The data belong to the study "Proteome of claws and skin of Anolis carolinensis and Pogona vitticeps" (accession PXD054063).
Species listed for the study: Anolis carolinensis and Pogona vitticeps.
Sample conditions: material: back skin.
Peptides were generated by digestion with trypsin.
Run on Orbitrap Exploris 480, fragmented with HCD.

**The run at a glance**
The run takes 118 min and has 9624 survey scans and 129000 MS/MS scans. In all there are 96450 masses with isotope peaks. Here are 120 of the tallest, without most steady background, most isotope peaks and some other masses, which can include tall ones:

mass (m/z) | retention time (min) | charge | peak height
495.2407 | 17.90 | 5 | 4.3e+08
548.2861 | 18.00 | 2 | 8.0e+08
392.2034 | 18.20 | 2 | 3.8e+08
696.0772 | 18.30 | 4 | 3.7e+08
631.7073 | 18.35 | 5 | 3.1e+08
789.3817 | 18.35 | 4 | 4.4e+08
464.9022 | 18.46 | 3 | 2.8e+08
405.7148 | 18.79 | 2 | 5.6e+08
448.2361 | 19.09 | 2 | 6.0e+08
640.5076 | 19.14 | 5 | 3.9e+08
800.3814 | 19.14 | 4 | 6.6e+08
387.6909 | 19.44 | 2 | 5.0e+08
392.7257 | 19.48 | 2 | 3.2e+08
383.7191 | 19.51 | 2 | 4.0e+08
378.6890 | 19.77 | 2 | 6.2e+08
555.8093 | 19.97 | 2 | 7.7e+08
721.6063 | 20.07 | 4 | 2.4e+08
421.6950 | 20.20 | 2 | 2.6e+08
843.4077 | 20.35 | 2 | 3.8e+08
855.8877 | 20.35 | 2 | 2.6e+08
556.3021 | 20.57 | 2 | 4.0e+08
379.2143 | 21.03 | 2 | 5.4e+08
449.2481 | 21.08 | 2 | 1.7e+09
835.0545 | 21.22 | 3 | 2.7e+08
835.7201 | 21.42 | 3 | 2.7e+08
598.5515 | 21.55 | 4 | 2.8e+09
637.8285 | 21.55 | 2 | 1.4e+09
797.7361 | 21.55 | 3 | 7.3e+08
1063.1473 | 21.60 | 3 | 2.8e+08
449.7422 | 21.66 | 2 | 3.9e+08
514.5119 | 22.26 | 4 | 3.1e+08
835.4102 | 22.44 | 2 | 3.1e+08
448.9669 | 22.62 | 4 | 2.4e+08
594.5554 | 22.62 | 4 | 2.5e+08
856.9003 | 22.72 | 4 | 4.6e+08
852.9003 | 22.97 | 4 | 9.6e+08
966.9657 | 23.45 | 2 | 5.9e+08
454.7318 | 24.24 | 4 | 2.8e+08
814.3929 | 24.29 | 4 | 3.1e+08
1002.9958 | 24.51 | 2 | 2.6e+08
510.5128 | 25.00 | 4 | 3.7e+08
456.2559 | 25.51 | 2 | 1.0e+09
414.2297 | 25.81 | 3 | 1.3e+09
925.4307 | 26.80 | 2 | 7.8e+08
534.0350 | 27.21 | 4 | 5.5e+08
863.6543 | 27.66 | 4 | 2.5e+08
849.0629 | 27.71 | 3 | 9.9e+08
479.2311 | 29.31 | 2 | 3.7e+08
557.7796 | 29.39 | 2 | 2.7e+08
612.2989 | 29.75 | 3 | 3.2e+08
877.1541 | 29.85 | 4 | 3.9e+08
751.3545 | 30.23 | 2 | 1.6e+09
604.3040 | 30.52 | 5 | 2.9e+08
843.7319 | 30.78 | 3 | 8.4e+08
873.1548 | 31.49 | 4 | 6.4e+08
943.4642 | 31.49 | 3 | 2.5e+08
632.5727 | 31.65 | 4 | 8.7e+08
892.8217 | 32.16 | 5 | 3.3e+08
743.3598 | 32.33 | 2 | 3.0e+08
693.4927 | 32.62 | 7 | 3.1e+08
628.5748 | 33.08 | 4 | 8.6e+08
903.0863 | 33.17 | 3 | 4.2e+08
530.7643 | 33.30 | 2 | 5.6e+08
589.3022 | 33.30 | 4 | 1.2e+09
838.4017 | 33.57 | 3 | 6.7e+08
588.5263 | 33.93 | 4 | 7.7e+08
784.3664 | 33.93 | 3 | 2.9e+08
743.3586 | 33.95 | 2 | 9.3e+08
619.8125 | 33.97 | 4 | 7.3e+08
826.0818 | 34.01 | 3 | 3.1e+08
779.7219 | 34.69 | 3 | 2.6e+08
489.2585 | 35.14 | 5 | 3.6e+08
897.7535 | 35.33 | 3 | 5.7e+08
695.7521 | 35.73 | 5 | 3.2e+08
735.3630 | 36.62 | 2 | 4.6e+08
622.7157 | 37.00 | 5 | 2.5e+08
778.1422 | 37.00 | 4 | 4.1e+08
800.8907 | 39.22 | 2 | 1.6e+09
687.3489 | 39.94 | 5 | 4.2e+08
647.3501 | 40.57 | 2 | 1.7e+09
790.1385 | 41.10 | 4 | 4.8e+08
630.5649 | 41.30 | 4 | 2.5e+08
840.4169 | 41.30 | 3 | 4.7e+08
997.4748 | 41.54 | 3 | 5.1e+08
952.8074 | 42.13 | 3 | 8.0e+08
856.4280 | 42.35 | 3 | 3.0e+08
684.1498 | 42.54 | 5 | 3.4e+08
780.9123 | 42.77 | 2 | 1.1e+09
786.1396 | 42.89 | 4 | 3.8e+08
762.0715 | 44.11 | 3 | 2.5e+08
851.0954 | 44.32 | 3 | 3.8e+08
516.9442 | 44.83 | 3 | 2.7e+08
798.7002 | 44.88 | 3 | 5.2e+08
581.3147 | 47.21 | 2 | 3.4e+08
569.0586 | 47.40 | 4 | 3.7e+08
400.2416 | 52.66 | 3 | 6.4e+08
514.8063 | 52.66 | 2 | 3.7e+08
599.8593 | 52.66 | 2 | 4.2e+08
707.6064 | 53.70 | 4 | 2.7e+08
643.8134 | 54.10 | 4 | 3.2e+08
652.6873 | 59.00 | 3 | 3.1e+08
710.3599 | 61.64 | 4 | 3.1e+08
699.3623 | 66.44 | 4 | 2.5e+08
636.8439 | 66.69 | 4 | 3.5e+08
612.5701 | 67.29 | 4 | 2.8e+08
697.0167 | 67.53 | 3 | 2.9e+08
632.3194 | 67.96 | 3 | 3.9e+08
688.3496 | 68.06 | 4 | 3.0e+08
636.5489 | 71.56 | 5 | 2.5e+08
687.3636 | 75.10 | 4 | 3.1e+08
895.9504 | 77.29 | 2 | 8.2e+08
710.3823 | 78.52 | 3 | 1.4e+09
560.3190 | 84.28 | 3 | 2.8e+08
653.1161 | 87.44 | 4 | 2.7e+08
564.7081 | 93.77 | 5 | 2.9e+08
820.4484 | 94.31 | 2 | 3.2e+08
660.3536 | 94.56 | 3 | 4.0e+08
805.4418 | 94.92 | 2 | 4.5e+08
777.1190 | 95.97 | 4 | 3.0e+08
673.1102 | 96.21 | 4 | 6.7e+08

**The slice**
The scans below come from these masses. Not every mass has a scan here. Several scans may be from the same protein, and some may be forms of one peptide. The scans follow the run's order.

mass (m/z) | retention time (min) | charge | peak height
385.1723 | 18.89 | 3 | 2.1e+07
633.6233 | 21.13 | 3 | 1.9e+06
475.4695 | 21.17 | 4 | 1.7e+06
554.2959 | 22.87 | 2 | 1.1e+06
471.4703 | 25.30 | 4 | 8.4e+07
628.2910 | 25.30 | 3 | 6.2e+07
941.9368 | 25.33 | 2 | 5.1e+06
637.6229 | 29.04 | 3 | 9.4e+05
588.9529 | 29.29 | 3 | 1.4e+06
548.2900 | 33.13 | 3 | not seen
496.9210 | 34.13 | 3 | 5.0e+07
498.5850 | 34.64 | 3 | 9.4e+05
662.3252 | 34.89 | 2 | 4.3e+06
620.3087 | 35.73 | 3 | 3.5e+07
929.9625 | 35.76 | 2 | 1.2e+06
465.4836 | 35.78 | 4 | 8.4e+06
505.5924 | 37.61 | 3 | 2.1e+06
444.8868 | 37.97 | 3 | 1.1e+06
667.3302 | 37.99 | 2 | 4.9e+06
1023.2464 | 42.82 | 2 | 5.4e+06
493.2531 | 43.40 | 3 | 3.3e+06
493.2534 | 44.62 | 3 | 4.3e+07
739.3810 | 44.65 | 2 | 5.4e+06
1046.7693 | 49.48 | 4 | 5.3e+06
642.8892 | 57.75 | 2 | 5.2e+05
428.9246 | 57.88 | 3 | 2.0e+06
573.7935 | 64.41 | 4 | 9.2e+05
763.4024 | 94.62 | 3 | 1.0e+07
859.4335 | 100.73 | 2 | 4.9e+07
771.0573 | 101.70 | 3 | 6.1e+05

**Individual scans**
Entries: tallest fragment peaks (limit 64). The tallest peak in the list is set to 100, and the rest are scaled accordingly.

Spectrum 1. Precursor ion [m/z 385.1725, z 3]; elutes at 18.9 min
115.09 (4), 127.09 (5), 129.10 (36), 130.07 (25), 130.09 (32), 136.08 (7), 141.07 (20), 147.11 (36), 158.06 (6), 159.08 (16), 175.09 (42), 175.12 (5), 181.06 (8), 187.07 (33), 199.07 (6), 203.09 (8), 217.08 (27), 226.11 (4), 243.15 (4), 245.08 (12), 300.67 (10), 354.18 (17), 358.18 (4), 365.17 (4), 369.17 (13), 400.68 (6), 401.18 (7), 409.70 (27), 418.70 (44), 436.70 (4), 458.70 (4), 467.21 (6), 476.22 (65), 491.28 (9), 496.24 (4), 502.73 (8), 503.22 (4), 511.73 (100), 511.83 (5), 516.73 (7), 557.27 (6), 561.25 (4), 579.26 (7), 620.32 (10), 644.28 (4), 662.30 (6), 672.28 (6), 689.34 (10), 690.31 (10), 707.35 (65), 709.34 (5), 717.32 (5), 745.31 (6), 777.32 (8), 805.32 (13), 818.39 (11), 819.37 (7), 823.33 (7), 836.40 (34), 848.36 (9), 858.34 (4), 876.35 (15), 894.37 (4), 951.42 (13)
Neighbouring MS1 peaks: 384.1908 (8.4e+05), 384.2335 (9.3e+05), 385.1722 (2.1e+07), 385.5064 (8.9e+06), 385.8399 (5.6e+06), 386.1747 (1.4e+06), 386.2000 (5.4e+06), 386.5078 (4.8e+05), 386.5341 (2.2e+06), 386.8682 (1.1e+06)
Top hit: MADESERGMK
ID confidence: 99%
Fragment ions: y(1) 147.11; y(4) 491.28; y(5) 620.32; y(6) 707.35; y(6)^2 354.18; y(7) 836.40; y(7)^2 418.70; y(8) 951.42; y(8)^2 476.22; y(9)^2 511.73; b(2) 203.09; b(8) 876.35; y(1)-H2O 129.10; y(1)-NH3 130.09; y(6)-H2O 689.34; y(7)-H2O 818.39; y(7)-NH3 819.37; y(7)-H2O^2 409.70; y(8)-H2O^2 467.21; y(9)-H2O^2 502.73; y(9)-NH3^2 503.22; b(8)-H2O 858.34; a(2) 175.09; a(8) 848.36; internal AD-CO 159.08; internal AD 187.07; internal ES-H2O 199.07; internal ES 217.08; internal DE 245.08

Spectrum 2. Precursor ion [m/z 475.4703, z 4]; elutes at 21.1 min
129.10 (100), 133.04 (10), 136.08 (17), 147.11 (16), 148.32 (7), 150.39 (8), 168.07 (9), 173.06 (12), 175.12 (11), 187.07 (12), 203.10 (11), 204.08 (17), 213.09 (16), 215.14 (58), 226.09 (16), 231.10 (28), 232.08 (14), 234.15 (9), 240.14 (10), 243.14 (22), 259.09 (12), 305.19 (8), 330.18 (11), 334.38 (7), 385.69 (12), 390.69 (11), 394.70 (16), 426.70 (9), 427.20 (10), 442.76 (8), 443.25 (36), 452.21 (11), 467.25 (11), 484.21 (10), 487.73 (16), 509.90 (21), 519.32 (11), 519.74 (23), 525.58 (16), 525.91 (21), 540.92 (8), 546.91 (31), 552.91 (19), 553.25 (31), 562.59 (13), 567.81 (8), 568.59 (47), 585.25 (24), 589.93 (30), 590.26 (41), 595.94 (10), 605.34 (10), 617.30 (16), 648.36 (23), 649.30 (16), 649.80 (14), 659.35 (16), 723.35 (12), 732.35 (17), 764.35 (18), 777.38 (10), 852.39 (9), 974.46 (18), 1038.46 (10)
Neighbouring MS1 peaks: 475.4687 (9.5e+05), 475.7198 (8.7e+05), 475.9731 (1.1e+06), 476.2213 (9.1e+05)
Top hit: LEETEKMADESERGM[Oxidation]K
ID confidence: 99%
Fragment ions: y(1) 147.11; y(6) 723.35; y(7) 852.39; y(7)^2 426.70; y(8)^2 484.21; y(9) 1038.46; y(9)^2 519.74; y(10)^2 585.25; y(11)^2 649.30; y(13)^2 764.35; y(13)^3 509.90; y(14)^3 552.91; y(15)^3 595.94; b(2) 243.14; y(1)-H2O 129.10; y(6)-CH4SO 659.35; y(9)-CH4SO 974.46; y(9)-CH4SO^2 487.73; y(10)-CH4SO^2 553.25; y(11)-CH4SO^2 617.30; a(2) 215.14

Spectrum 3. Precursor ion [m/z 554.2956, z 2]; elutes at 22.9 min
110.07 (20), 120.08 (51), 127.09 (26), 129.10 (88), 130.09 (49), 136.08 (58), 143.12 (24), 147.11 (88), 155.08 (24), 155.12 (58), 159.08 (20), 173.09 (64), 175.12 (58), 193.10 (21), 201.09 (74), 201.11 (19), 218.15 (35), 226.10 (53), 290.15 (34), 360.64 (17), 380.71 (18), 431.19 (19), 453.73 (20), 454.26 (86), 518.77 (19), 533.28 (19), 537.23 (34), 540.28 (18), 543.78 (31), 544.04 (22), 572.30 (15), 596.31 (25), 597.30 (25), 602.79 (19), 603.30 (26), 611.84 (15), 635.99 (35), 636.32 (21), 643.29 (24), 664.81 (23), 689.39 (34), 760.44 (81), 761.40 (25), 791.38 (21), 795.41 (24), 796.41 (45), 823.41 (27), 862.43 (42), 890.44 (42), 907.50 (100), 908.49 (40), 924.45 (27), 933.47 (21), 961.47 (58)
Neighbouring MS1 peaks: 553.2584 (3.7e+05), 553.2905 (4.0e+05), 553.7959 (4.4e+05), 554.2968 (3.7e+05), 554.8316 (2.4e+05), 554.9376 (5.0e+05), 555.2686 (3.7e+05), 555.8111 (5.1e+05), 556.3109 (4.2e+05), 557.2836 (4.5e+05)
Top hit: AEFAERSVAK
ID confidence: 99%
Fragment ions: y(1) 147.11; y(2) 218.15; y(6) 689.39; y(7) 760.44; y(7)^2 380.71; y(8) 907.50; y(8)^2 454.26; y(9)^2 518.77; b(2) 201.09; b(7) 791.38; b(8) 890.44; b(9) 961.47; y(1)-H2O 129.10; y(1)-NH3 130.09; a(2) 173.09; immonium F 120.08

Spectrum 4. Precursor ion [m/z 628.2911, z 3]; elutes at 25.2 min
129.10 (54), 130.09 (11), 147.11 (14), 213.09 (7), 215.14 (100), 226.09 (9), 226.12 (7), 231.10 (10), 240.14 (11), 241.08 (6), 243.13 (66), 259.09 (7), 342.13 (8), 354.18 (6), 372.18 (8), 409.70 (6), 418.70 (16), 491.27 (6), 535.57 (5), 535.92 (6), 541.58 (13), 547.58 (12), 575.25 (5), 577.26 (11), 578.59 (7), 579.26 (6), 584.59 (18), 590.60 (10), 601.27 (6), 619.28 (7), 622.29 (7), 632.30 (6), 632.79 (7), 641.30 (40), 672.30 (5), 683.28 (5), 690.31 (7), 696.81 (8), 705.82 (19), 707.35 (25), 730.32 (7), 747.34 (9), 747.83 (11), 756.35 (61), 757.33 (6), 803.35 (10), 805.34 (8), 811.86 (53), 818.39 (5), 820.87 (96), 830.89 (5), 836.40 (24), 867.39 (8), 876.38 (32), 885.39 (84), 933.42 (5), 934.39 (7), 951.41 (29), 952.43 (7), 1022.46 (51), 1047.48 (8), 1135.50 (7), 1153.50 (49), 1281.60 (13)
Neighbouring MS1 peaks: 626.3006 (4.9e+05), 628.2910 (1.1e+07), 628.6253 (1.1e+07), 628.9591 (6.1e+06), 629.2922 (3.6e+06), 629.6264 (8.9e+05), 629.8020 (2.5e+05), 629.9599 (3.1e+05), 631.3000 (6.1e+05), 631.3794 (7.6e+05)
Against scan 2, this peptide measures about 16.00 Da lighter. Shared peaks include that scan's b(2) and y(1). Shifted by that mass, divided by the ion's charge: that scan's y(6) to 707.35, y(7) to 836.40, y(7)^2 to 418.70, y(9) to 1022.46, y(10)^2 to 577.26.
Top hit: LEETEKMADESERGMK
ID confidence: 99%
Fragment ions: y(1) 147.11; y(4) 491.27; y(6) 707.35; y(6)^2 354.18; y(7) 836.40; y(7)^2 418.70; y(8) 951.41; y(9) 1022.46; y(10) 1153.50; y(10)^2 577.26; y(11) 1281.60; y(11)^2 641.30; y(12)^2 705.82; y(13)^2 756.35; y(14)^2 820.87; y(14)^3 547.58; y(15)^2 885.39; y(15)^3 590.60; b(2) 243.13; b(3) 372.18; b(14)^2 803.35; y(1)-H2O 129.10; y(1)-NH3 130.09; y(7)-H2O 818.39; y(7)-H2O^2 409.70; y(8)-H2O 933.42; y(8)-NH3 934.39; y(10)-H2O 1135.50; y(11)-H2O^2 632.30; y(11)-NH3^2 632.79; y(12)-H2O^2 696.81; y(13)-H2O^2 747.34; y(13)-NH3^2 747.83; y(14)-H2O^2 811.86; y(15)-H2O^2 876.38; a(2) 215.14; p-H2O^3 622.29; internal ET-H2O 213.09; internal ET 231.10; internal EE-H2O 241.08; internal EE 259.09

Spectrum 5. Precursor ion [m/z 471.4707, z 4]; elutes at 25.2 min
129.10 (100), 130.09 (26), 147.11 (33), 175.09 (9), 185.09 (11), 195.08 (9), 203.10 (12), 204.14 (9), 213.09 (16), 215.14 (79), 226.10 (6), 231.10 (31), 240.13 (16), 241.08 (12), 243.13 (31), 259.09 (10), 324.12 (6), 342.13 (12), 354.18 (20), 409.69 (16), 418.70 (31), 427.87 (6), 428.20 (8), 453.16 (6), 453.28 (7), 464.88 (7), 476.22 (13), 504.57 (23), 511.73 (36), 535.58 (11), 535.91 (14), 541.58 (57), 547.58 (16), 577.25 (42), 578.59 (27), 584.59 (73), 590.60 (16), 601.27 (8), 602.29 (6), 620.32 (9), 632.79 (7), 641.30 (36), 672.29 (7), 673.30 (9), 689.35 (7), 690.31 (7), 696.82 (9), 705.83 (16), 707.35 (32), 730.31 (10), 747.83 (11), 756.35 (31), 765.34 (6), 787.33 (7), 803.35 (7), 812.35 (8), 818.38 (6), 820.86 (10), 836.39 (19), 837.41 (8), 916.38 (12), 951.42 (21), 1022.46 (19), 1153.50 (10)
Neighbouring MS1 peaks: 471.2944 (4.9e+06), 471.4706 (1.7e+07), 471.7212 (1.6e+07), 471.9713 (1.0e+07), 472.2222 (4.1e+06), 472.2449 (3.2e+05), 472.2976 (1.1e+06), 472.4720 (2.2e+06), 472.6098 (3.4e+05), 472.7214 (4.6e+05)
Same neutral mass as scan 4, at another charge and at about the same time. Recurring here: scan 4's y(10), y(10)^2, y(11)^2, y(12)^2, y(13)^2, y(14)^2, y(14)^3 and y(15)^3.
Top hit: LEETEKMADESERGMK
ID confidence: 99%
Fragment ions: y(1) 147.11; y(5) 620.32; y(6) 707.35; y(6)^2 354.18; y(7) 836.39; y(7)^2 418.70; y(8) 951.42; y(8)^2 476.22; y(9) 1022.46; y(9)^2 511.73; y(10) 1153.50; y(10)^2 577.25; y(11)^2 641.30; y(11)^3 427.87; y(12)^2 705.83; y(13)^2 756.35; y(13)^3 504.57; y(14)^2 820.86; y(14)^3 547.58; y(15)^3 590.60; b(2) 243.13; b(14)^2 803.35; b(14)^3 535.91; y(1)-H2O 129.10; y(1)-NH3 130.09; y(6)-H2O 689.35; y(7)-H2O 818.38; y(7)-H2O^2 409.69; y(11)-NH3^2 632.79; y(12)-H2O^2 696.82; y(13)-NH3^2 747.83; y(14)-NH3^2 812.35; a(2) 215.14; internal ET-CO 203.10; internal ET-H2O 213.09; internal ET 231.10; internal EE-H2O 241.08; internal EE 259.09; y(11)^3 M+1 428.20

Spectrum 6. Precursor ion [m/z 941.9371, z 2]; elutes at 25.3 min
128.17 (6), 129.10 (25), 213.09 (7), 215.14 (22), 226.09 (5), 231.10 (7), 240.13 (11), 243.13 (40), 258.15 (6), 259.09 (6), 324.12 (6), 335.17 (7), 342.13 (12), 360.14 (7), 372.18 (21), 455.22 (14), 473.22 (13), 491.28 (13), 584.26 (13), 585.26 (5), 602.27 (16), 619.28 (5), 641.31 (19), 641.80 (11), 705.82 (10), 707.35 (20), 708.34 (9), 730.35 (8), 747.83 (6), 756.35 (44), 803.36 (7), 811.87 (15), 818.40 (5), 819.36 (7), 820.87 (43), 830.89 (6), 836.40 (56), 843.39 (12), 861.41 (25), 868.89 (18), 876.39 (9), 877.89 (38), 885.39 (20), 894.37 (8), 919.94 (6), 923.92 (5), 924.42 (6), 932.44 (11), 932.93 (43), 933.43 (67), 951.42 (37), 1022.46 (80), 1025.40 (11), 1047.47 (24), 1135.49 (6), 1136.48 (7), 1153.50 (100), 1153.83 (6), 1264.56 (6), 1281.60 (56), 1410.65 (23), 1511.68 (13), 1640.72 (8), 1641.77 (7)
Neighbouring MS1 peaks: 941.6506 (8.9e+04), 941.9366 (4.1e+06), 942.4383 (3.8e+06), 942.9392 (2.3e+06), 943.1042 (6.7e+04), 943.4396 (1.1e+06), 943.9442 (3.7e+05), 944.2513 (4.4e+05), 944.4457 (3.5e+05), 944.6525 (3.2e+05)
Same neutral mass as scan 5, in a different charge state and at about the same time. The peaks in common include scan 5's y(7), y(8), y(9), y(10), y(11)^2, y(12)^2, y(13)^2 and y(14)^2.
Top hit: LEETEKMADESERGMK
ID confidence: 99%
Fragment ions: y(3) 335.17; y(4) 491.28; y(6) 707.35; y(7) 836.40; y(8) 951.42; y(9) 1022.46; y(10) 1153.50; y(11) 1281.60; y(11)^2 641.31; y(12) 1410.65; y(12)^2 705.82; y(13) 1511.68; y(13)^2 756.35; y(14) 1640.72; y(14)^2 820.87; y(15)^2 885.39; b(2) 243.13; b(3) 372.18; b(4) 473.22; b(5) 602.27; b(6) 730.35; b(7) 861.41; b(8) 932.44; b(9) 1047.47; b(14)^2 803.36; b(15)^2 868.89; y(1)-H2O 129.10; y(7)-NH3 819.36; y(10)-H2O 1135.49; y(10)-NH3 1136.48; y(11)-NH3 1264.56; y(13)-NH3^2 747.83; y(14)-H2O^2 811.87; y(15)-H2O^2 876.39; b(4)-H2O 455.22; b(5)-H2O 584.26; b(7)-H2O 843.39; a(2) 215.14; p-H2O^2 932.93; p-NH3^2 933.43; internal ET-H2O 213.09; internal ET 231.10; internal EK-H2O 240.13; internal EK 258.15; internal EE 259.09; internal EET-H2O 342.13; internal EET 360.14

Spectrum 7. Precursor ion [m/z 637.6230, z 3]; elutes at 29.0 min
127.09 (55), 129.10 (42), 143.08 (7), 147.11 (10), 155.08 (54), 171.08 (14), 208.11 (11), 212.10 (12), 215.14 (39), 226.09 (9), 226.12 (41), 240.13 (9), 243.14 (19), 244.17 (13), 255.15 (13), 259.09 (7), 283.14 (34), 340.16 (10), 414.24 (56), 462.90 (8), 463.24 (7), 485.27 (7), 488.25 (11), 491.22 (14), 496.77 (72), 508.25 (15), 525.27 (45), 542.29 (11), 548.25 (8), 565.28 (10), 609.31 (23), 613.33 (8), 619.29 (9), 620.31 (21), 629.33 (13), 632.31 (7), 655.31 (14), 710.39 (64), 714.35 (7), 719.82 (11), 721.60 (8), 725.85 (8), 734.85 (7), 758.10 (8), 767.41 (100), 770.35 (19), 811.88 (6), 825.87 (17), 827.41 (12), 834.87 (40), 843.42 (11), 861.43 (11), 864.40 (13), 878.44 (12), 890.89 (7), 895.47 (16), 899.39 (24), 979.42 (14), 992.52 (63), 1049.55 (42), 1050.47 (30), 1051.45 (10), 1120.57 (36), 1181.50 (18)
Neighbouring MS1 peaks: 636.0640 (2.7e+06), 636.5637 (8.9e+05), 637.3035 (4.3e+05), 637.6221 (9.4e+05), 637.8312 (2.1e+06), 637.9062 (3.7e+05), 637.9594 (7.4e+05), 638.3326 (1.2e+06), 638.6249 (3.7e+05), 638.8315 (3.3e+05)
Against scan 6, the neutral mass is about 27.99 Da heavier. Shared peaks include that scan's b(2). Shifted by that mass, divided by the ion's charge: that scan's y(7) to 864.40, y(8) to 979.42, y(9) to 1050.47, y(10) to 1181.50, y(11)^2 to 655.31.
Top hit: LEETEKMADES[Formyl]ERGMK
ID confidence: 80%
Fragment ions: y(1) 147.11; y(7) 864.40; y(8) 979.42; y(9) 1050.47; y(10) 1181.50; y(11)^2 655.31; y(12)^2 719.82; y(13)^2 770.35; y(14)^2 834.87; y(15)^2 899.39; b(2) 243.14; y(1)-H2O 129.10; y(14)-H2O^2 825.87; y(15)-NH3^2 890.89; a(2) 215.14

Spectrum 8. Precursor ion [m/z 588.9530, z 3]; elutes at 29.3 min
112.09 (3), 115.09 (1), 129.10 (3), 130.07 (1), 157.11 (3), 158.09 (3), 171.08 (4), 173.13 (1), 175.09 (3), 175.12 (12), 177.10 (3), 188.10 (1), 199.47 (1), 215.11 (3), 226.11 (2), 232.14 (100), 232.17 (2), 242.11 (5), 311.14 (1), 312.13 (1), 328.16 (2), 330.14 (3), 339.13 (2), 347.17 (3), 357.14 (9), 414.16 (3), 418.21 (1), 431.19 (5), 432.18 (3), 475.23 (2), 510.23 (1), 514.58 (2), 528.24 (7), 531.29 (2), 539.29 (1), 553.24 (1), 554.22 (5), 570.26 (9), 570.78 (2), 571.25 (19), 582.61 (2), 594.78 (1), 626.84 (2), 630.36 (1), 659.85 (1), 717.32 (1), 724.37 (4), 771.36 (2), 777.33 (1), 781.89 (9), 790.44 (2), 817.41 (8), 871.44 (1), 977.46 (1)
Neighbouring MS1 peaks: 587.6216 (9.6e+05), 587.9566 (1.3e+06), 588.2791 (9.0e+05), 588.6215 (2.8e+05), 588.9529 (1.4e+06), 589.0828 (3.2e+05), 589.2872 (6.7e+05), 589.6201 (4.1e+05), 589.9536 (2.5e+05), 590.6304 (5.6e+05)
Compared with scan 1, this peptide measures about 611.34 Da heavier. Moved by the same mass, divided by the ion's charge: scan 1's y(6)^2 to 659.85 (y(11)^2 here), y(7)^2 to 724.37 (y(12)^2 here), y(8)^2 to 781.89 (y(13)^2 here), y(9)^2 to 817.41 (y(14)^2 here).
Top hit: MADESERGMKVIENR
ID confidence: 99%
Fragment ions: y(1) 175.12; y(3) 418.21; y(4) 531.29; y(5) 630.36; y(11)^2 659.85; y(12)^2 724.37; y(13)^2 781.89; y(14)^2 817.41; y(1)-H2O 157.11; y(1)-NH3 158.09; a(2) 175.09; immonium R-NH3 112.09

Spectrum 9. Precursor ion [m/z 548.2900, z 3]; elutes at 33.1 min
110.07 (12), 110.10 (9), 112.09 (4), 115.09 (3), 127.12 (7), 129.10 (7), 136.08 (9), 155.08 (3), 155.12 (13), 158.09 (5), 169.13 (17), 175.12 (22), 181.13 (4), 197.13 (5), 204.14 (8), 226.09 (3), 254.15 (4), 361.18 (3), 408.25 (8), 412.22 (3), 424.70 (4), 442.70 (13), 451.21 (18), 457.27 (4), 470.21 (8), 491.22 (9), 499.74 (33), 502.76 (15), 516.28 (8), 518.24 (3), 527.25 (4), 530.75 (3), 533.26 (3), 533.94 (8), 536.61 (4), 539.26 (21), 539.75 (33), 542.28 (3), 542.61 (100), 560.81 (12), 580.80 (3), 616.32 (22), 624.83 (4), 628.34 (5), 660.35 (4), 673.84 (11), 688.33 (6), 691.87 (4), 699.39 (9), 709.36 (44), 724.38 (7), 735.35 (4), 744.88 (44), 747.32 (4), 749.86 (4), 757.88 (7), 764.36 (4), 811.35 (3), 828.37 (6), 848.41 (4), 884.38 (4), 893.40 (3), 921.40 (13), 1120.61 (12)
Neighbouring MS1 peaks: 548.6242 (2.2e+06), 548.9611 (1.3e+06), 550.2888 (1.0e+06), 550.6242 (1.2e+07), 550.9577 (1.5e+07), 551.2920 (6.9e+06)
Top hit: [Delta:H(2)C(2)]-KAADAESEVASLNRR
ID confidence: 90%
Fragment ions: y(1) 175.12; y(7)^2 408.25; y(9)^2 516.28; y(10)^2 580.80; y(11)^2 616.32; y(12)^2 673.84; y(13)^2 709.36; y(14)^2 744.88; b(1) 155.12; b(4) 412.22; b(8) 828.37; b(10)^2 499.74; y(1)-NH3 158.09; y(5)-NH3 628.34; y(6)-NH3 699.39; b(8)-NH3 811.35; b(10)-NH3^2 491.22; a(1) 127.12; p-H2O^3 542.28; p-NH3^3 542.61; immonium R-NH3 112.09

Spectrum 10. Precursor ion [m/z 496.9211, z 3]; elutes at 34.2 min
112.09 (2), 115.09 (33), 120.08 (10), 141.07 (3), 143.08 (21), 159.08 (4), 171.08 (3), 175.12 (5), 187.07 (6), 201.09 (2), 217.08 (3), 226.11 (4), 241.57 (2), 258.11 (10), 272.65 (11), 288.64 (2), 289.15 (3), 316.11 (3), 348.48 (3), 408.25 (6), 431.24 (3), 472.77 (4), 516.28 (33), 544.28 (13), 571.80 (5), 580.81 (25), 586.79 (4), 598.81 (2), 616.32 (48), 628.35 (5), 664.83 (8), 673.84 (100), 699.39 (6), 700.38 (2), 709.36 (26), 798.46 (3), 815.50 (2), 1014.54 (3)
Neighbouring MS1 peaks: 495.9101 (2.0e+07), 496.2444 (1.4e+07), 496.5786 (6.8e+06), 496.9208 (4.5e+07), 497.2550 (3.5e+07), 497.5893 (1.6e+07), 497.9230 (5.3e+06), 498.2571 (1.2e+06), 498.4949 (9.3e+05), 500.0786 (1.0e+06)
Relative to scan 9, the neutral mass is about 154.11 Da lighter. Shared peaks include scan 9's y(1), y(7)^2, y(9)^2, y(10)^2, y(11)^2, y(12)^2 and y(13)^2. Moved by the same mass: scan 9's b(4) to 258.11 (b(3) here).
Top hit: AADAESEVASLNRR
ID confidence: 99%
Fragment ions: y(1) 175.12; y(7)^2 408.25; y(8)^2 472.77; y(9)^2 516.28; y(10)^2 580.81; y(11)^2 616.32; y(12)^2 673.84; y(13)^2 709.36; b(2) 143.08; b(3) 258.11; y(5)-NH3 628.35; y(6)-NH3 699.39; y(7)-NH3 798.46; y(9)-NH3 1014.54; y(10)-H2O^2 571.80; y(12)-H2O^2 664.83; a(2) 115.09; internal AS-H2O 141.07; internal AS 159.08; internal AD 187.07; internal AE 201.09; internal ES 217.08; internal DAE 316.11; immonium R-NH3 112.09

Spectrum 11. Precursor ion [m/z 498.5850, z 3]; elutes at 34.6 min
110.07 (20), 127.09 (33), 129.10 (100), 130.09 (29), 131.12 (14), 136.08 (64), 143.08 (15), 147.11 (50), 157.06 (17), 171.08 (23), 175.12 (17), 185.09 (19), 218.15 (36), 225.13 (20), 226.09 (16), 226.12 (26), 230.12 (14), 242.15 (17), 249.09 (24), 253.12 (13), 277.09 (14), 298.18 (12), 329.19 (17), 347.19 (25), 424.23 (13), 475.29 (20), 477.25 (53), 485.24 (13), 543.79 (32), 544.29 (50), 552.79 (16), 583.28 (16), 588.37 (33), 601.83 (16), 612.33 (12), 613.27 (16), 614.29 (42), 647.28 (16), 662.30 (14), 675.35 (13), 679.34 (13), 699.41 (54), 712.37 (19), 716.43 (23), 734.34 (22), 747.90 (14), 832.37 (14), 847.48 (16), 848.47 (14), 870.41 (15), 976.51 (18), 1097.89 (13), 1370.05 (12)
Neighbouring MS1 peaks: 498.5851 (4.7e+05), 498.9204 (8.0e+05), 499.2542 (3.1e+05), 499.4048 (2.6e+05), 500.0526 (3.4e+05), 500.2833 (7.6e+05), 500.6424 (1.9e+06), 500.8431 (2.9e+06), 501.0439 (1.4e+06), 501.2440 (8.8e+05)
Top hit: M[Oxidation]EIQEMQLKEAK
ID confidence: 50%
Other possibilities: M[Oxidation]ELQEMQLKEAK (confidence 50%)
I/L variants: identical fragment masses.
Fragment ions, taking the likeliest candidate: y(1) 147.11; y(2) 218.15; y(3) 347.19; y(4) 475.29; y(5) 588.37; y(6) 716.43; y(7) 847.48; y(7)^2 424.23; y(8) 976.51; y(9)^2 552.79; b(2) 277.09; b(5) 647.28; y(1)-H2O 129.10; y(1)-NH3 130.09; y(3)-H2O 329.19; y(6)-NH3 699.41; y(9)-H2O^2 543.79; y(9)-NH3^2 544.29; b(5)-CH4SO 583.28; a(2) 249.09; p-CH4SO^3 477.25

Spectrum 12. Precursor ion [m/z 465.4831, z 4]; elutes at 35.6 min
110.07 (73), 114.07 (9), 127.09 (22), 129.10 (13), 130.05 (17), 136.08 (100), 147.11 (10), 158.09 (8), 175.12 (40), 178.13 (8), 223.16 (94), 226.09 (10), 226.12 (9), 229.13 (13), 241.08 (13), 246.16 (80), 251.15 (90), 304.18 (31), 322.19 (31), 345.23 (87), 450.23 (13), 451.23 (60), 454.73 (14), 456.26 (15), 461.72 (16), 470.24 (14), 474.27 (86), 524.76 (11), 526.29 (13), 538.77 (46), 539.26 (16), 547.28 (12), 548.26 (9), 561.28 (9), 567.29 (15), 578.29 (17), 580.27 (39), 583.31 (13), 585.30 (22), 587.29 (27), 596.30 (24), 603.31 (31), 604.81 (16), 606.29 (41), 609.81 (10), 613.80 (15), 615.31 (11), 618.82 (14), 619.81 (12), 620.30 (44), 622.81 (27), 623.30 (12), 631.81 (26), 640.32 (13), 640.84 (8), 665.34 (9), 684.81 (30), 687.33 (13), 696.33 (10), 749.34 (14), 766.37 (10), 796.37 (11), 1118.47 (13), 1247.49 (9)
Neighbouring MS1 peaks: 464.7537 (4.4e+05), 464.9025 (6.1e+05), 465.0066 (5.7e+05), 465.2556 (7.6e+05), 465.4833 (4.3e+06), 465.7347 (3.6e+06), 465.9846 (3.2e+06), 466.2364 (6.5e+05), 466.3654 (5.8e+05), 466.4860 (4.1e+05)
Top hit: HIAEEADRK[Carbamyl]YEEVAR
ID confidence: 90%
Fragment ions: y(1) 175.12; y(2) 246.16; y(3) 345.23; y(4) 474.27; y(5) 603.31; y(6) 766.37; y(9)^2 604.81; y(10)^2 640.32; y(11)^3 470.24; b(2) 251.15; b(3) 322.19; b(4) 451.23; b(4)^2 226.12; b(5) 580.27; b(8)^2 461.72; b(9)^2 547.28; y(1)-NH3 158.09; y(2)-NH3 229.13; y(4)-H2O 456.26; y(5)-H2O 585.30; y(6)-NH3 749.34; y(9)-NH3^2 596.30; y(10)-NH3^2 631.81; y(11)-NH3^2 696.33; y(13)-NH3^2 796.37; b(3)-H2O 304.18; b(10)-NH3^2 620.30; b(11)-NH3^2 684.81; a(2) 223.16; immonium H 110.07; immonium Y 136.08

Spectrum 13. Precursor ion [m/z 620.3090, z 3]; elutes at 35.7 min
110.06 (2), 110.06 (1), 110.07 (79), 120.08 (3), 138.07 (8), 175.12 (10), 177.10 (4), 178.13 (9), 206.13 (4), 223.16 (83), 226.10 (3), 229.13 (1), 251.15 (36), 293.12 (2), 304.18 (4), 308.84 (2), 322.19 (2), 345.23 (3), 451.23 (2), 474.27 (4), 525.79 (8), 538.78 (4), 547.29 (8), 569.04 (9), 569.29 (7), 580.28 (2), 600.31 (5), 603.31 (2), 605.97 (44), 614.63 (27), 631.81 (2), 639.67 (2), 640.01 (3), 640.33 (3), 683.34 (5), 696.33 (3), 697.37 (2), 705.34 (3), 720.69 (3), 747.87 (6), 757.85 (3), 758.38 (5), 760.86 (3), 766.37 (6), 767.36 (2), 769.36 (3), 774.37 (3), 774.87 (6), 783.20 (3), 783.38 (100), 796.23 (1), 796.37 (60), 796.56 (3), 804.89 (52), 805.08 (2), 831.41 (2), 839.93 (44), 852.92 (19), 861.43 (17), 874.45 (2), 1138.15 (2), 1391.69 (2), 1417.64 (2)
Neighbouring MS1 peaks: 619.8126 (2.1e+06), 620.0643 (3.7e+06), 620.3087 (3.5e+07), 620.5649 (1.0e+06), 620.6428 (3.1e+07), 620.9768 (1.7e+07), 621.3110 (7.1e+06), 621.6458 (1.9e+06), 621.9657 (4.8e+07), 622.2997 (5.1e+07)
The same neutral mass as scan 12, in a different charge state and at about the same time. Recurring here: scan 12's b(4), b(5), y(1), y(3), y(4), y(5), y(6) and y(10)^2.
Top hit: HIAEEADRK[Carbamyl]YEEVAR
ID confidence: 85%
Fragment ions: y(1) 175.12; y(3) 345.23; y(4) 474.27; y(5) 603.31; y(6) 766.37; y(8)^2 547.29; y(10)^2 640.33; y(12)^2 769.36; y(13)^2 804.89; y(14)^2 861.43; b(2) 251.15; b(3) 322.19; b(4) 451.23; b(5) 580.28; b(12)^2 757.85; y(2)-NH3 229.13; y(8)-NH3^2 538.78; y(10)-NH3^2 631.81; y(11)-NH3^2 696.33; y(12)-NH3^2 760.86; y(13)-NH3^2 796.37; y(14)-NH3^2 852.92; b(3)-H2O 304.18; a(2) 223.16; p-NH3^3 614.63; internal YE 293.12; immonium H 110.07

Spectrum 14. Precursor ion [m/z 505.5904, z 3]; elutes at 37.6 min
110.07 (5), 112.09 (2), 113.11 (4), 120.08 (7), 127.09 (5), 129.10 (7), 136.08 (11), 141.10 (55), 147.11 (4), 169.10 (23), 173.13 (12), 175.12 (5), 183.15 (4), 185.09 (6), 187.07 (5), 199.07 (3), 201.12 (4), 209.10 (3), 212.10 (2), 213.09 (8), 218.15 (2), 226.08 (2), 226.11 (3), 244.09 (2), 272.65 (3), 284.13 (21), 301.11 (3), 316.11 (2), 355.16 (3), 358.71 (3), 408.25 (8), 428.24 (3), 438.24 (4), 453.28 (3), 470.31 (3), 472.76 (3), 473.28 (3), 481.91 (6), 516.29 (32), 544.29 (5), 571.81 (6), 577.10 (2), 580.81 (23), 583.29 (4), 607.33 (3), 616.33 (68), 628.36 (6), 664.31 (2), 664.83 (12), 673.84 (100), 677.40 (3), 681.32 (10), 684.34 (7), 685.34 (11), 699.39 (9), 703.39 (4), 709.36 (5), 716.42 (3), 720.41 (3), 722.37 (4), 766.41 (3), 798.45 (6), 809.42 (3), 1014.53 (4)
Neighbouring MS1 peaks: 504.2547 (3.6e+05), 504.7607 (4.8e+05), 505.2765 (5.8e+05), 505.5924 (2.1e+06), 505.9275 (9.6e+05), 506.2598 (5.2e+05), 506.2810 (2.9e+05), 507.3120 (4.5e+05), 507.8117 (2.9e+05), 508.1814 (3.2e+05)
Relative to scan 10, this peptide measures about 26.01 Da heavier. Shared peaks include that scan's y(1), y(7)^2, y(9)^2, y(10)^2, y(11)^2, y(12)^2 and y(13)^2. Shifted by that mass: scan 10's b(3) to 284.13.
Top hit: [Delta:H(2)C(2)]-AADAESEVASLNRR
ID confidence: 80%
Fragment ions: y(1) 175.12; y(6) 716.42; y(6)^2 358.71; y(7)^2 408.25; y(9)^2 516.29; y(10)^2 580.81; y(11)^2 616.33; y(12)^2 673.84; y(13)^2 709.36; b(2) 169.10; b(3) 284.13; b(4) 355.16; y(3)-NH3 428.24; y(5)-NH3 628.36; y(6)-NH3 699.39; y(10)-H2O^2 571.81; y(11)-H2O^2 607.33; y(12)-H2O^2 664.83; a(2) 141.10; internal SL-CO 173.13; internal AD 187.07; internal SL 201.12; immonium R-NH3 112.09

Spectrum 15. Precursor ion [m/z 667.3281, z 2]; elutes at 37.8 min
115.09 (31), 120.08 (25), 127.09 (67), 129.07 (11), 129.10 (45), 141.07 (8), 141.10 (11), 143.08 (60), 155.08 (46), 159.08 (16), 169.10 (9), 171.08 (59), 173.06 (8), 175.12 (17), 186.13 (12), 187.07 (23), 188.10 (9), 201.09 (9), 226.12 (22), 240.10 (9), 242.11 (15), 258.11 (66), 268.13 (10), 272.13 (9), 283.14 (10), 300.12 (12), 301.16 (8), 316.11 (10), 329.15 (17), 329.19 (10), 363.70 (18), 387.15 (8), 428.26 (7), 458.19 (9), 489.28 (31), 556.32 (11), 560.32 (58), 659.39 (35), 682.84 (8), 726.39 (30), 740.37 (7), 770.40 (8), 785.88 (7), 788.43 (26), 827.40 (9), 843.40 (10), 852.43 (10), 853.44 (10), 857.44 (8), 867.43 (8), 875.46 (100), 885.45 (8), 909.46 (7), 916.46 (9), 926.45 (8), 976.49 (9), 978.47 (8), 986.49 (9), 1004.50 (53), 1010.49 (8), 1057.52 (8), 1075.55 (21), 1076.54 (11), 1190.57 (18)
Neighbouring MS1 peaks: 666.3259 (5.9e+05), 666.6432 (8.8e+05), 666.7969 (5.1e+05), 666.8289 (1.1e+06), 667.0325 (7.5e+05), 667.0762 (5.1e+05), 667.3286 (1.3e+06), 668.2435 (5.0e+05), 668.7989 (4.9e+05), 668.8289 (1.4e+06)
Top hit: AADAESEVASLNR with an M+1 precursor
ID confidence: 99%
Fragment ions: y(1) 175.12; y(4) 489.28; y(5) 560.32; y(6) 659.39; y(7) 788.43; y(8) 875.46; y(9) 1004.50; y(10) 1075.55; y(11) 1190.57; b(2) 143.08; b(3) 258.11; b(4) 329.15; b(5) 458.19; y(9)-H2O 986.49; b(3)-H2O 240.10; a(2) 115.09; internal AS-H2O 141.07; internal AS 159.08; internal AD 187.07; internal AE 201.09; internal DAE 316.11; internal ADAE 387.15

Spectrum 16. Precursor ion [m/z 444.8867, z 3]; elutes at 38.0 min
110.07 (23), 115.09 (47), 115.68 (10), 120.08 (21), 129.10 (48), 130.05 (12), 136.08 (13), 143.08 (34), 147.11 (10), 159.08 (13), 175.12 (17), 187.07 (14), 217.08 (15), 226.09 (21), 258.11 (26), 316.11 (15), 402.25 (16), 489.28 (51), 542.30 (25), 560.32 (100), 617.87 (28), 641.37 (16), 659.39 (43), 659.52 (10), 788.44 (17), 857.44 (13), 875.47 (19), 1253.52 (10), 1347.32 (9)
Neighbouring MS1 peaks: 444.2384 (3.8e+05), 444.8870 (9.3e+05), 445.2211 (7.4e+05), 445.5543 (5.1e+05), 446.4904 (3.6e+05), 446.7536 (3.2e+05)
Against scan 10, the neutral mass is about 156.10 Da lighter. Recurring here: scan 10's b(2), b(3) and y(1).
Top hit: AADAESEVASLNR
ID confidence: 99%
Fragment ions: y(1) 175.12; y(3) 402.25; y(4) 489.28; y(5) 560.32; y(6) 659.39; y(7) 788.44; y(8) 875.47; b(2) 143.08; b(3) 258.11; y(5)-H2O 542.30; y(6)-H2O 641.37; y(8)-H2O 857.44; a(2) 115.09; internal AS 159.08; internal AD 187.07; internal ES 217.08; internal DAE 316.11

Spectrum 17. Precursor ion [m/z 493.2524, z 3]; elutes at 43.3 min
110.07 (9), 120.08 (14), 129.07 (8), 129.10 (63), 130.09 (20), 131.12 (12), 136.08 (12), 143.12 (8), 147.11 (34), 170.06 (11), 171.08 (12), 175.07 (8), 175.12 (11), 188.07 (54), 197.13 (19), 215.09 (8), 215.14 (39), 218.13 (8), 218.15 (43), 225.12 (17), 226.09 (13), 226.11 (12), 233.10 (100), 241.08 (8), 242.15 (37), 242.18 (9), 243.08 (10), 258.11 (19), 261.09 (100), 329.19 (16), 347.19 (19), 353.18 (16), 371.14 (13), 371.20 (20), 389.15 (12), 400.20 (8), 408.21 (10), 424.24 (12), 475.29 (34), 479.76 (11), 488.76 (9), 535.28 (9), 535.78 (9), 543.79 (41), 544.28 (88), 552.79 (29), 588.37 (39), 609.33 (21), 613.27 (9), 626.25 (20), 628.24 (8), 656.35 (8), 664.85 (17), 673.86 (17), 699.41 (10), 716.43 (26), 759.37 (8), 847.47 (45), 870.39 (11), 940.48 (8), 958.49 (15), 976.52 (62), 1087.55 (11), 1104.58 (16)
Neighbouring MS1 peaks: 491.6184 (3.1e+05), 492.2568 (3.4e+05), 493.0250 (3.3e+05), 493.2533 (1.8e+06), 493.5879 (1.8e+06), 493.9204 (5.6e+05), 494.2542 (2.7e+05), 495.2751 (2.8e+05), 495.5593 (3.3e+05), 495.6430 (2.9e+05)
Top hit: MEIQEMQLKEAK
ID confidence: 50%
Other possibilities: MELQEMQLKEAK (confidence 50%)
I/L variants: identical fragment masses.
Fragment ions, taking the likeliest candidate: y(1) 147.11; y(2) 218.15; y(3) 347.19; y(4) 475.29; y(5) 588.37; y(6) 716.43; y(7) 847.47; y(7)^2 424.24; y(8) 976.52; y(8)^2 488.76; y(9) 1104.58; y(9)^2 552.79; y(10)^2 609.33; y(11)^2 673.86; b(2) 261.09; y(1)-H2O 129.10; y(1)-NH3 130.09; y(3)-H2O 329.19; y(6)-NH3 699.41; y(8)-H2O 958.49; y(8)-H2O^2 479.76; y(9)-NH3 1087.55; y(9)-H2O^2 543.79; y(9)-NH3^2 544.28; y(11)-H2O^2 664.85; b(2)-H2O 243.08; b(5)-H2O 613.27; a(2) 233.10; internal IQ 242.15; internal QE 258.11; internal EIQ-H2O 353.18; internal QEM-H2O 371.14; internal EIQ 371.20; internal QEM 389.15

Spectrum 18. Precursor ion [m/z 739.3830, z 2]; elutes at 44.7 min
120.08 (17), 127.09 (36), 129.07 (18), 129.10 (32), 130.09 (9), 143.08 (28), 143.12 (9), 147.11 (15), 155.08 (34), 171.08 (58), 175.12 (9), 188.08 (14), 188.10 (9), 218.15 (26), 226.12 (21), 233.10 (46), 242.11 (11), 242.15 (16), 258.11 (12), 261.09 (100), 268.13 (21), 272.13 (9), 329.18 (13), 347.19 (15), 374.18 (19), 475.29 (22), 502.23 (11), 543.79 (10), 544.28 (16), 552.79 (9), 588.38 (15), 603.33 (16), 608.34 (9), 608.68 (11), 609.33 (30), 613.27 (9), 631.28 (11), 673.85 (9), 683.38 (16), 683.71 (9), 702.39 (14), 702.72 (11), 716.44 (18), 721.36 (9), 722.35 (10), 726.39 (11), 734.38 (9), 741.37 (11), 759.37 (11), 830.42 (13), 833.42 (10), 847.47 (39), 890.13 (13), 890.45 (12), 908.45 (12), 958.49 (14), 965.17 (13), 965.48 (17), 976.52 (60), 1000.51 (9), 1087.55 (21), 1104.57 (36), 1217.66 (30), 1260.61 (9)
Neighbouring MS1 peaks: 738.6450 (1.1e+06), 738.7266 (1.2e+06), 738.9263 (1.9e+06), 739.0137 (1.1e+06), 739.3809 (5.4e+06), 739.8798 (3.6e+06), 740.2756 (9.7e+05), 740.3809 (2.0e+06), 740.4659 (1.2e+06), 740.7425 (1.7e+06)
Top hit: MEIQEMQLKEAK
ID confidence: 45%
Other possibilities: MELQEMQLKEAK (confidence 45%)
I/L variants: identical fragment masses.
Fragment ions, taking the likeliest candidate: y(1) 147.11; y(2) 218.15; y(3) 347.19; y(4) 475.29; y(5) 588.38; y(6) 716.44; y(7) 847.47; y(8) 976.52; y(9) 1104.57; y(9)^2 552.79; y(10) 1217.66; y(10)^2 609.33; y(11)^2 673.85; b(2) 261.09; b(3) 374.18; b(4) 502.23; b(5) 631.28; b(10) 1260.61; y(1)-H2O 129.10; y(1)-NH3 130.09; y(3)-H2O 329.18; y(9)-NH3 1087.55; y(9)-H2O^2 543.79; y(9)-NH3^2 544.28; b(5)-H2O 613.27; a(2) 233.10; internal IQ 242.15; internal QE 258.11

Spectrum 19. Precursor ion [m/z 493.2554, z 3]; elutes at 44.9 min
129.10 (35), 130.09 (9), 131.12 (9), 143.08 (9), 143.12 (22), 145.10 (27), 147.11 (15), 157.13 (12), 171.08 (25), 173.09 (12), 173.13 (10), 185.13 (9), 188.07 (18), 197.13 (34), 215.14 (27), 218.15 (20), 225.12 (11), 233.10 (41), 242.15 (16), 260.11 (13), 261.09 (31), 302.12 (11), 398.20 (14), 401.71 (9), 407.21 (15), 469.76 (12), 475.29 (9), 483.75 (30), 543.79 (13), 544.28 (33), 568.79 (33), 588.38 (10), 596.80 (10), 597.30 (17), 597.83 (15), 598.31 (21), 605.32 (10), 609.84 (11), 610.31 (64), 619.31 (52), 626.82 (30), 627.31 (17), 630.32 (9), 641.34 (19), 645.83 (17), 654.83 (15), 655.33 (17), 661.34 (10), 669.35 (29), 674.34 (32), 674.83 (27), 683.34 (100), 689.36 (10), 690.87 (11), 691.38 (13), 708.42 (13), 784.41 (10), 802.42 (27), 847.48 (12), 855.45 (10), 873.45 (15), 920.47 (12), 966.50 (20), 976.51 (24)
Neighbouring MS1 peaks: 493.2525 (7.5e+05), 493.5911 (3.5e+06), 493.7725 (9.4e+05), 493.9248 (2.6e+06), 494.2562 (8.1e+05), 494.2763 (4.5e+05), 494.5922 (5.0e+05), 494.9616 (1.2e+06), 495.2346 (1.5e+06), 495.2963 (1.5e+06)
Top hit: MEIQEMQLKEAK
ID confidence: 50%
Other possibilities: MELQEMQLKEAK (confidence 50%)
I/L variants: identical fragment masses.
Fragment ions, taking the likeliest candidate: y(1) 147.11; y(2) 218.15; y(4) 475.29; y(5) 588.38; y(7) 847.48; y(8) 976.51; b(2) 261.09; y(1)-H2O 129.10; y(1)-NH3 130.09; y(9)-H2O^2 543.79; y(9)-NH3^2 544.28; a(2) 233.10

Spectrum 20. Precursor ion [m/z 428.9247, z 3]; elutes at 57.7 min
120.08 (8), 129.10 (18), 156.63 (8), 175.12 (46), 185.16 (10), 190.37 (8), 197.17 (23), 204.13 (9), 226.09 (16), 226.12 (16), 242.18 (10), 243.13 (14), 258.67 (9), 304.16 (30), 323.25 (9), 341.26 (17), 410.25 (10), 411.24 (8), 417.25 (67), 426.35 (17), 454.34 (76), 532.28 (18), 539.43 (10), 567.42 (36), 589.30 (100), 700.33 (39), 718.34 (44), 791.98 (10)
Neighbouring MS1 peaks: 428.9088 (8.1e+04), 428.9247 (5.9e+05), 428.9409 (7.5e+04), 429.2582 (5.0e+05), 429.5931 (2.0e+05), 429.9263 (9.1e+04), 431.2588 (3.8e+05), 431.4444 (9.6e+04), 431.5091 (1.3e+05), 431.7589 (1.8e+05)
Top hit: KLVILEGDLER
ID confidence: 50%
Other possibilities: KLVIIEGDLER (confidence 50%)
I/L variants: identical fragment masses.
Fragment ions, taking the likeliest candidate: y(1) 175.12; y(2) 304.16; y(3) 417.25; y(4) 532.28; y(5) 589.30; y(6) 718.34; b(2) 242.18; b(3) 341.26; b(4) 454.34; b(5) 567.42; y(6)-H2O 700.33; b(3)-H2O 323.25; a(4) 426.35; a(5) 539.43; internal LE 243.13

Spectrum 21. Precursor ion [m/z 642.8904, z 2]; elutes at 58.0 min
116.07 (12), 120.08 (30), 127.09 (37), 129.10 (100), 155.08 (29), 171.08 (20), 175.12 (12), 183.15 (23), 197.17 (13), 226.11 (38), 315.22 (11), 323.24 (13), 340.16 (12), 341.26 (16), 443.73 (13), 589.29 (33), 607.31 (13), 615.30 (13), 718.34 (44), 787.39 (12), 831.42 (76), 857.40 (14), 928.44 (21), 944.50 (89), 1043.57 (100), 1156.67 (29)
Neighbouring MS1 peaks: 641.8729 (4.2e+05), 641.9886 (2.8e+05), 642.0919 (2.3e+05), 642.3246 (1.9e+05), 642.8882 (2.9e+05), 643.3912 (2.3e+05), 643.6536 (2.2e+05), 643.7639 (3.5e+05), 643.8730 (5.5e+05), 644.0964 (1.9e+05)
Top hit: KLVILEGDLER
ID confidence: 45%
Other possibilities: KLVIIEGDLER (confidence 45%)
I/L variants: identical fragment masses.
Fragment ions, taking the likeliest candidate: y(1) 175.12; y(5) 589.29; y(6) 718.34; y(7) 831.42; y(8) 944.50; y(9) 1043.57; y(10) 1156.67; b(3) 341.26; b(3)-H2O 323.24

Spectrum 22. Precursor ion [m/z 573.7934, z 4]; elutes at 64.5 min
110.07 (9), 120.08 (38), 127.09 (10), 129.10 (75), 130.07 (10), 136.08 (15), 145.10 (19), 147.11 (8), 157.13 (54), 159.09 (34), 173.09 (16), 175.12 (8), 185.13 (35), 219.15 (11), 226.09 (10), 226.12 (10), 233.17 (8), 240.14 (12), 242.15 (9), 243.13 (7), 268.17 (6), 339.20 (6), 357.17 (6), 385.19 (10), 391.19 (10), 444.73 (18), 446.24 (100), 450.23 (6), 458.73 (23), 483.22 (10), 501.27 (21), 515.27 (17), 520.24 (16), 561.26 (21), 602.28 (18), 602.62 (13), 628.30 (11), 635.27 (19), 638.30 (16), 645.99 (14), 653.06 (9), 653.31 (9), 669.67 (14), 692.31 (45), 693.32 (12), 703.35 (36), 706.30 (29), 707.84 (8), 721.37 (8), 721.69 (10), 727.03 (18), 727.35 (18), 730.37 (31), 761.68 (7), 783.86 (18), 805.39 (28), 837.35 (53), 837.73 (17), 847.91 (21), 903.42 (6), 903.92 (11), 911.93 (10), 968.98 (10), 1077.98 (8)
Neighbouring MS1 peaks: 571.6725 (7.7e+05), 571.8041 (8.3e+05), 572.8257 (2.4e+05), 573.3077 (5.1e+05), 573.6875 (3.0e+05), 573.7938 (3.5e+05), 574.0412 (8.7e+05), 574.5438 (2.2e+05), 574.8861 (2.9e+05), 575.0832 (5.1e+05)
Top hit: LATALQKLEETEKMADESER
ID confidence: 99%
Fragment ions: y(1) 175.12; y(3) 391.19; y(4) 520.24; y(5) 635.27; y(6) 706.30; y(7) 837.35; y(8)^2 483.22; y(13)^2 783.86; y(14)^2 847.91; y(15)^2 911.93; y(16)^3 645.99; y(17)^3 669.67; y(18)^3 703.35; y(19)^3 727.03; b(2) 185.13; y(15)-NH3^2 903.42; b(3)-H2O 268.17; b(4)-H2O 339.20; a(2) 157.13; y(15)-NH3^2 M+1 903.92

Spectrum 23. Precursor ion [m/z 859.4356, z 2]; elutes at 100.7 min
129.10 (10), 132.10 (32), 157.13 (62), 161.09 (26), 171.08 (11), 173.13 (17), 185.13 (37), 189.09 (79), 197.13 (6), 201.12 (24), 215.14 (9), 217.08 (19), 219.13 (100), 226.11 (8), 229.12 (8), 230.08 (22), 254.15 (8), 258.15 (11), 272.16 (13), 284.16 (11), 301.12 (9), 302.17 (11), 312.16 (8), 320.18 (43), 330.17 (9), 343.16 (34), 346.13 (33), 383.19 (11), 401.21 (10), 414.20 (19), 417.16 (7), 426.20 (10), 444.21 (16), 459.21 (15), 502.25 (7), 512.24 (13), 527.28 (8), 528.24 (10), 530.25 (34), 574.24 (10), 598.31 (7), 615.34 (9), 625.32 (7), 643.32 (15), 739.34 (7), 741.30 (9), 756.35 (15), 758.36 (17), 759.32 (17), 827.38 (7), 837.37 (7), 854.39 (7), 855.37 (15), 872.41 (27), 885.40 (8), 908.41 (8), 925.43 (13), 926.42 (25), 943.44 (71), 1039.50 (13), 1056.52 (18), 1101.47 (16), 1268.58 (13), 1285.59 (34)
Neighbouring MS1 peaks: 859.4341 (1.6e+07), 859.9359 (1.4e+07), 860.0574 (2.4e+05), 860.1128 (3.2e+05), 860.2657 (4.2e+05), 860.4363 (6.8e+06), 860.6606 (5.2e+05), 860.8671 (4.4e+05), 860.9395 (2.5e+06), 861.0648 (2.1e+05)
Top hit: AISEELDNALNDITSL
ID confidence: 99%
Fragment ions: y(1) 132.10; y(2) 219.13; y(3) 320.18; b(2) 185.13; b(3) 272.16; b(4) 401.21; b(5) 530.25; b(7) 758.36; b(8) 872.41; b(9) 943.44; b(10) 1056.52; b(12) 1285.59; y(2)-H2O 201.12; y(3)-H2O 302.17; b(3)-H2O 254.15; b(4)-H2O 383.19; b(5)-H2O 512.24; b(6)-H2O 625.32; b(8)-H2O 854.39; b(8)-NH3 855.37; b(9)-H2O 925.43; b(9)-NH3 926.42; b(10)-NH3 1039.50; b(12)-NH3 1268.58; a(2) 157.13; a(5) 502.25; internal TS-CO 161.09; internal TS-H2O 171.08; internal TS 189.09; internal IT-H2O 197.13; internal IT 215.14; internal SE 217.08; internal LD 229.12; internal DN 230.08; internal DNA 301.12; internal ISE-H2O 312.16; internal ISE 330.17; internal LDN 343.16; internal SEE 346.13; internal LDNA 414.20; internal NDIT 444.21; internal ISEE 459.21

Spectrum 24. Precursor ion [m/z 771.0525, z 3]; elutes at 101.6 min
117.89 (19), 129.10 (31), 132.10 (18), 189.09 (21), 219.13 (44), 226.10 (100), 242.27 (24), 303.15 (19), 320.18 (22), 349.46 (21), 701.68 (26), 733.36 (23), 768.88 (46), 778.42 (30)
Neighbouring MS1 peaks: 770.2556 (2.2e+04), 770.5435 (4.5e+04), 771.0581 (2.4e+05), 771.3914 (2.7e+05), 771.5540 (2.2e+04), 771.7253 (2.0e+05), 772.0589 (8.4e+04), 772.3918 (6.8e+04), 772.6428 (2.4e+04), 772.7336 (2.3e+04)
Top hit: MK[Carbamyl]YKAISEELDNALNDITSL
ID confidence: 25%
Other possibilities: [Carbamyl]-MKYKAISEELDNALNDITSL (confidence 5%)
These differ only in where the modification sits.
Fragment ions, taking the likeliest candidate: y(1) 132.10; y(2) 219.13; y(3) 320.18; b(2) 303.15; b(6) 778.42; b(12)^2 733.36; b(13)^2 768.88; internal TS 189.09

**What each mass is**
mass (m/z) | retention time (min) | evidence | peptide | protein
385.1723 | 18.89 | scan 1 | MADESERGMK | TPM2
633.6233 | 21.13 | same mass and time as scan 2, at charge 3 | LEETEKMADESERGM[Oxidation]K | TPM2
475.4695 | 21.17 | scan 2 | LEETEKMADESERGM[Oxidation]K | TPM2
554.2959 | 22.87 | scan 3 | AEFAERSVAK | TPM2
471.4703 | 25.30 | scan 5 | LEETEKMADESERGMK | TPM2
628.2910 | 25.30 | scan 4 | LEETEKMADESERGMK | TPM2
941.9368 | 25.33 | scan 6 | LEETEKMADESERGMK | TPM2
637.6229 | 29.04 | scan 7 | LEETEKMADES[Formyl]ERGMK (uncertain) | TPM2, if the peptide is right
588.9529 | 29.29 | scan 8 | MADESERGMKVIENR | TPM2
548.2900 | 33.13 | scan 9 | [Delta:H(2)C(2)]-KAADAESEVASLNRR | TPM2
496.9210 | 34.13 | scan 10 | AADAESEVASLNRR | TPM2
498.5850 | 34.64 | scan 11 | M[Oxidation]EIQEMQLKEAK (I or L uncertain) | TPM2
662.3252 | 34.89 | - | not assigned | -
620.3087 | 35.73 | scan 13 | HIAEEADRK[Carbamyl]YEEVAR | TPM2
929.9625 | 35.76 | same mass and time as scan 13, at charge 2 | HIAEEADRK[Carbamyl]YEEVAR | TPM2
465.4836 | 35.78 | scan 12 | HIAEEADRK[Carbamyl]YEEVAR | TPM2
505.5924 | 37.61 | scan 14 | [Delta:H(2)C(2)]-AADAESEVASLNRR (uncertain) | TPM2, if the peptide is right
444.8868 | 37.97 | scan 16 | AADAESEVASLNR | TPM2
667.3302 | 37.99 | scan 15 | AADAESEVASLNR with an M+1 precursor | TPM2
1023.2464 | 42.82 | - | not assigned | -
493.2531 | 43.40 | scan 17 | MEIQEMQLKEAK (I or L uncertain) | TPM2
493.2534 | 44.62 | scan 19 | MEIQEMQLKEAK (I or L uncertain) | TPM2
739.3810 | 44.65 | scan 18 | MEIQEMQLKEAK (I or L uncertain) | TPM2
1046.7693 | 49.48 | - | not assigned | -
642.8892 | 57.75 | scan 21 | KLVILEGDLER (I or L uncertain) | TPM2
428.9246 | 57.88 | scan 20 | KLVILEGDLER (I or L uncertain) | TPM2
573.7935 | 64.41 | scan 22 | LATALQKLEETEKMADESER | TPM2
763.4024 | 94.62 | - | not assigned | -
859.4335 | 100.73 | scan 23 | AISEELDNALNDITSL | TPM2
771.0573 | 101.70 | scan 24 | MK[Carbamyl]YKAISEELDNALNDITSL (only a guess) | TPM2, if the peptide is right

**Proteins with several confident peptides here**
- Scans 1, 2, 3, 4, 5, 6, 8, 9, 10, 11, 12, 13, 15, 16, 17, 18, 19, 20, 21, 22 and 23: 12 peptides of Tropomyosin beta chain isoform X4 (TPM2, A0ABM5FUX8). These scans cover residues 77-91, 106-133, 141-178, 239-248 and 269-284 of its 284 residues. Scans 7, 14 and 24 may belong here too.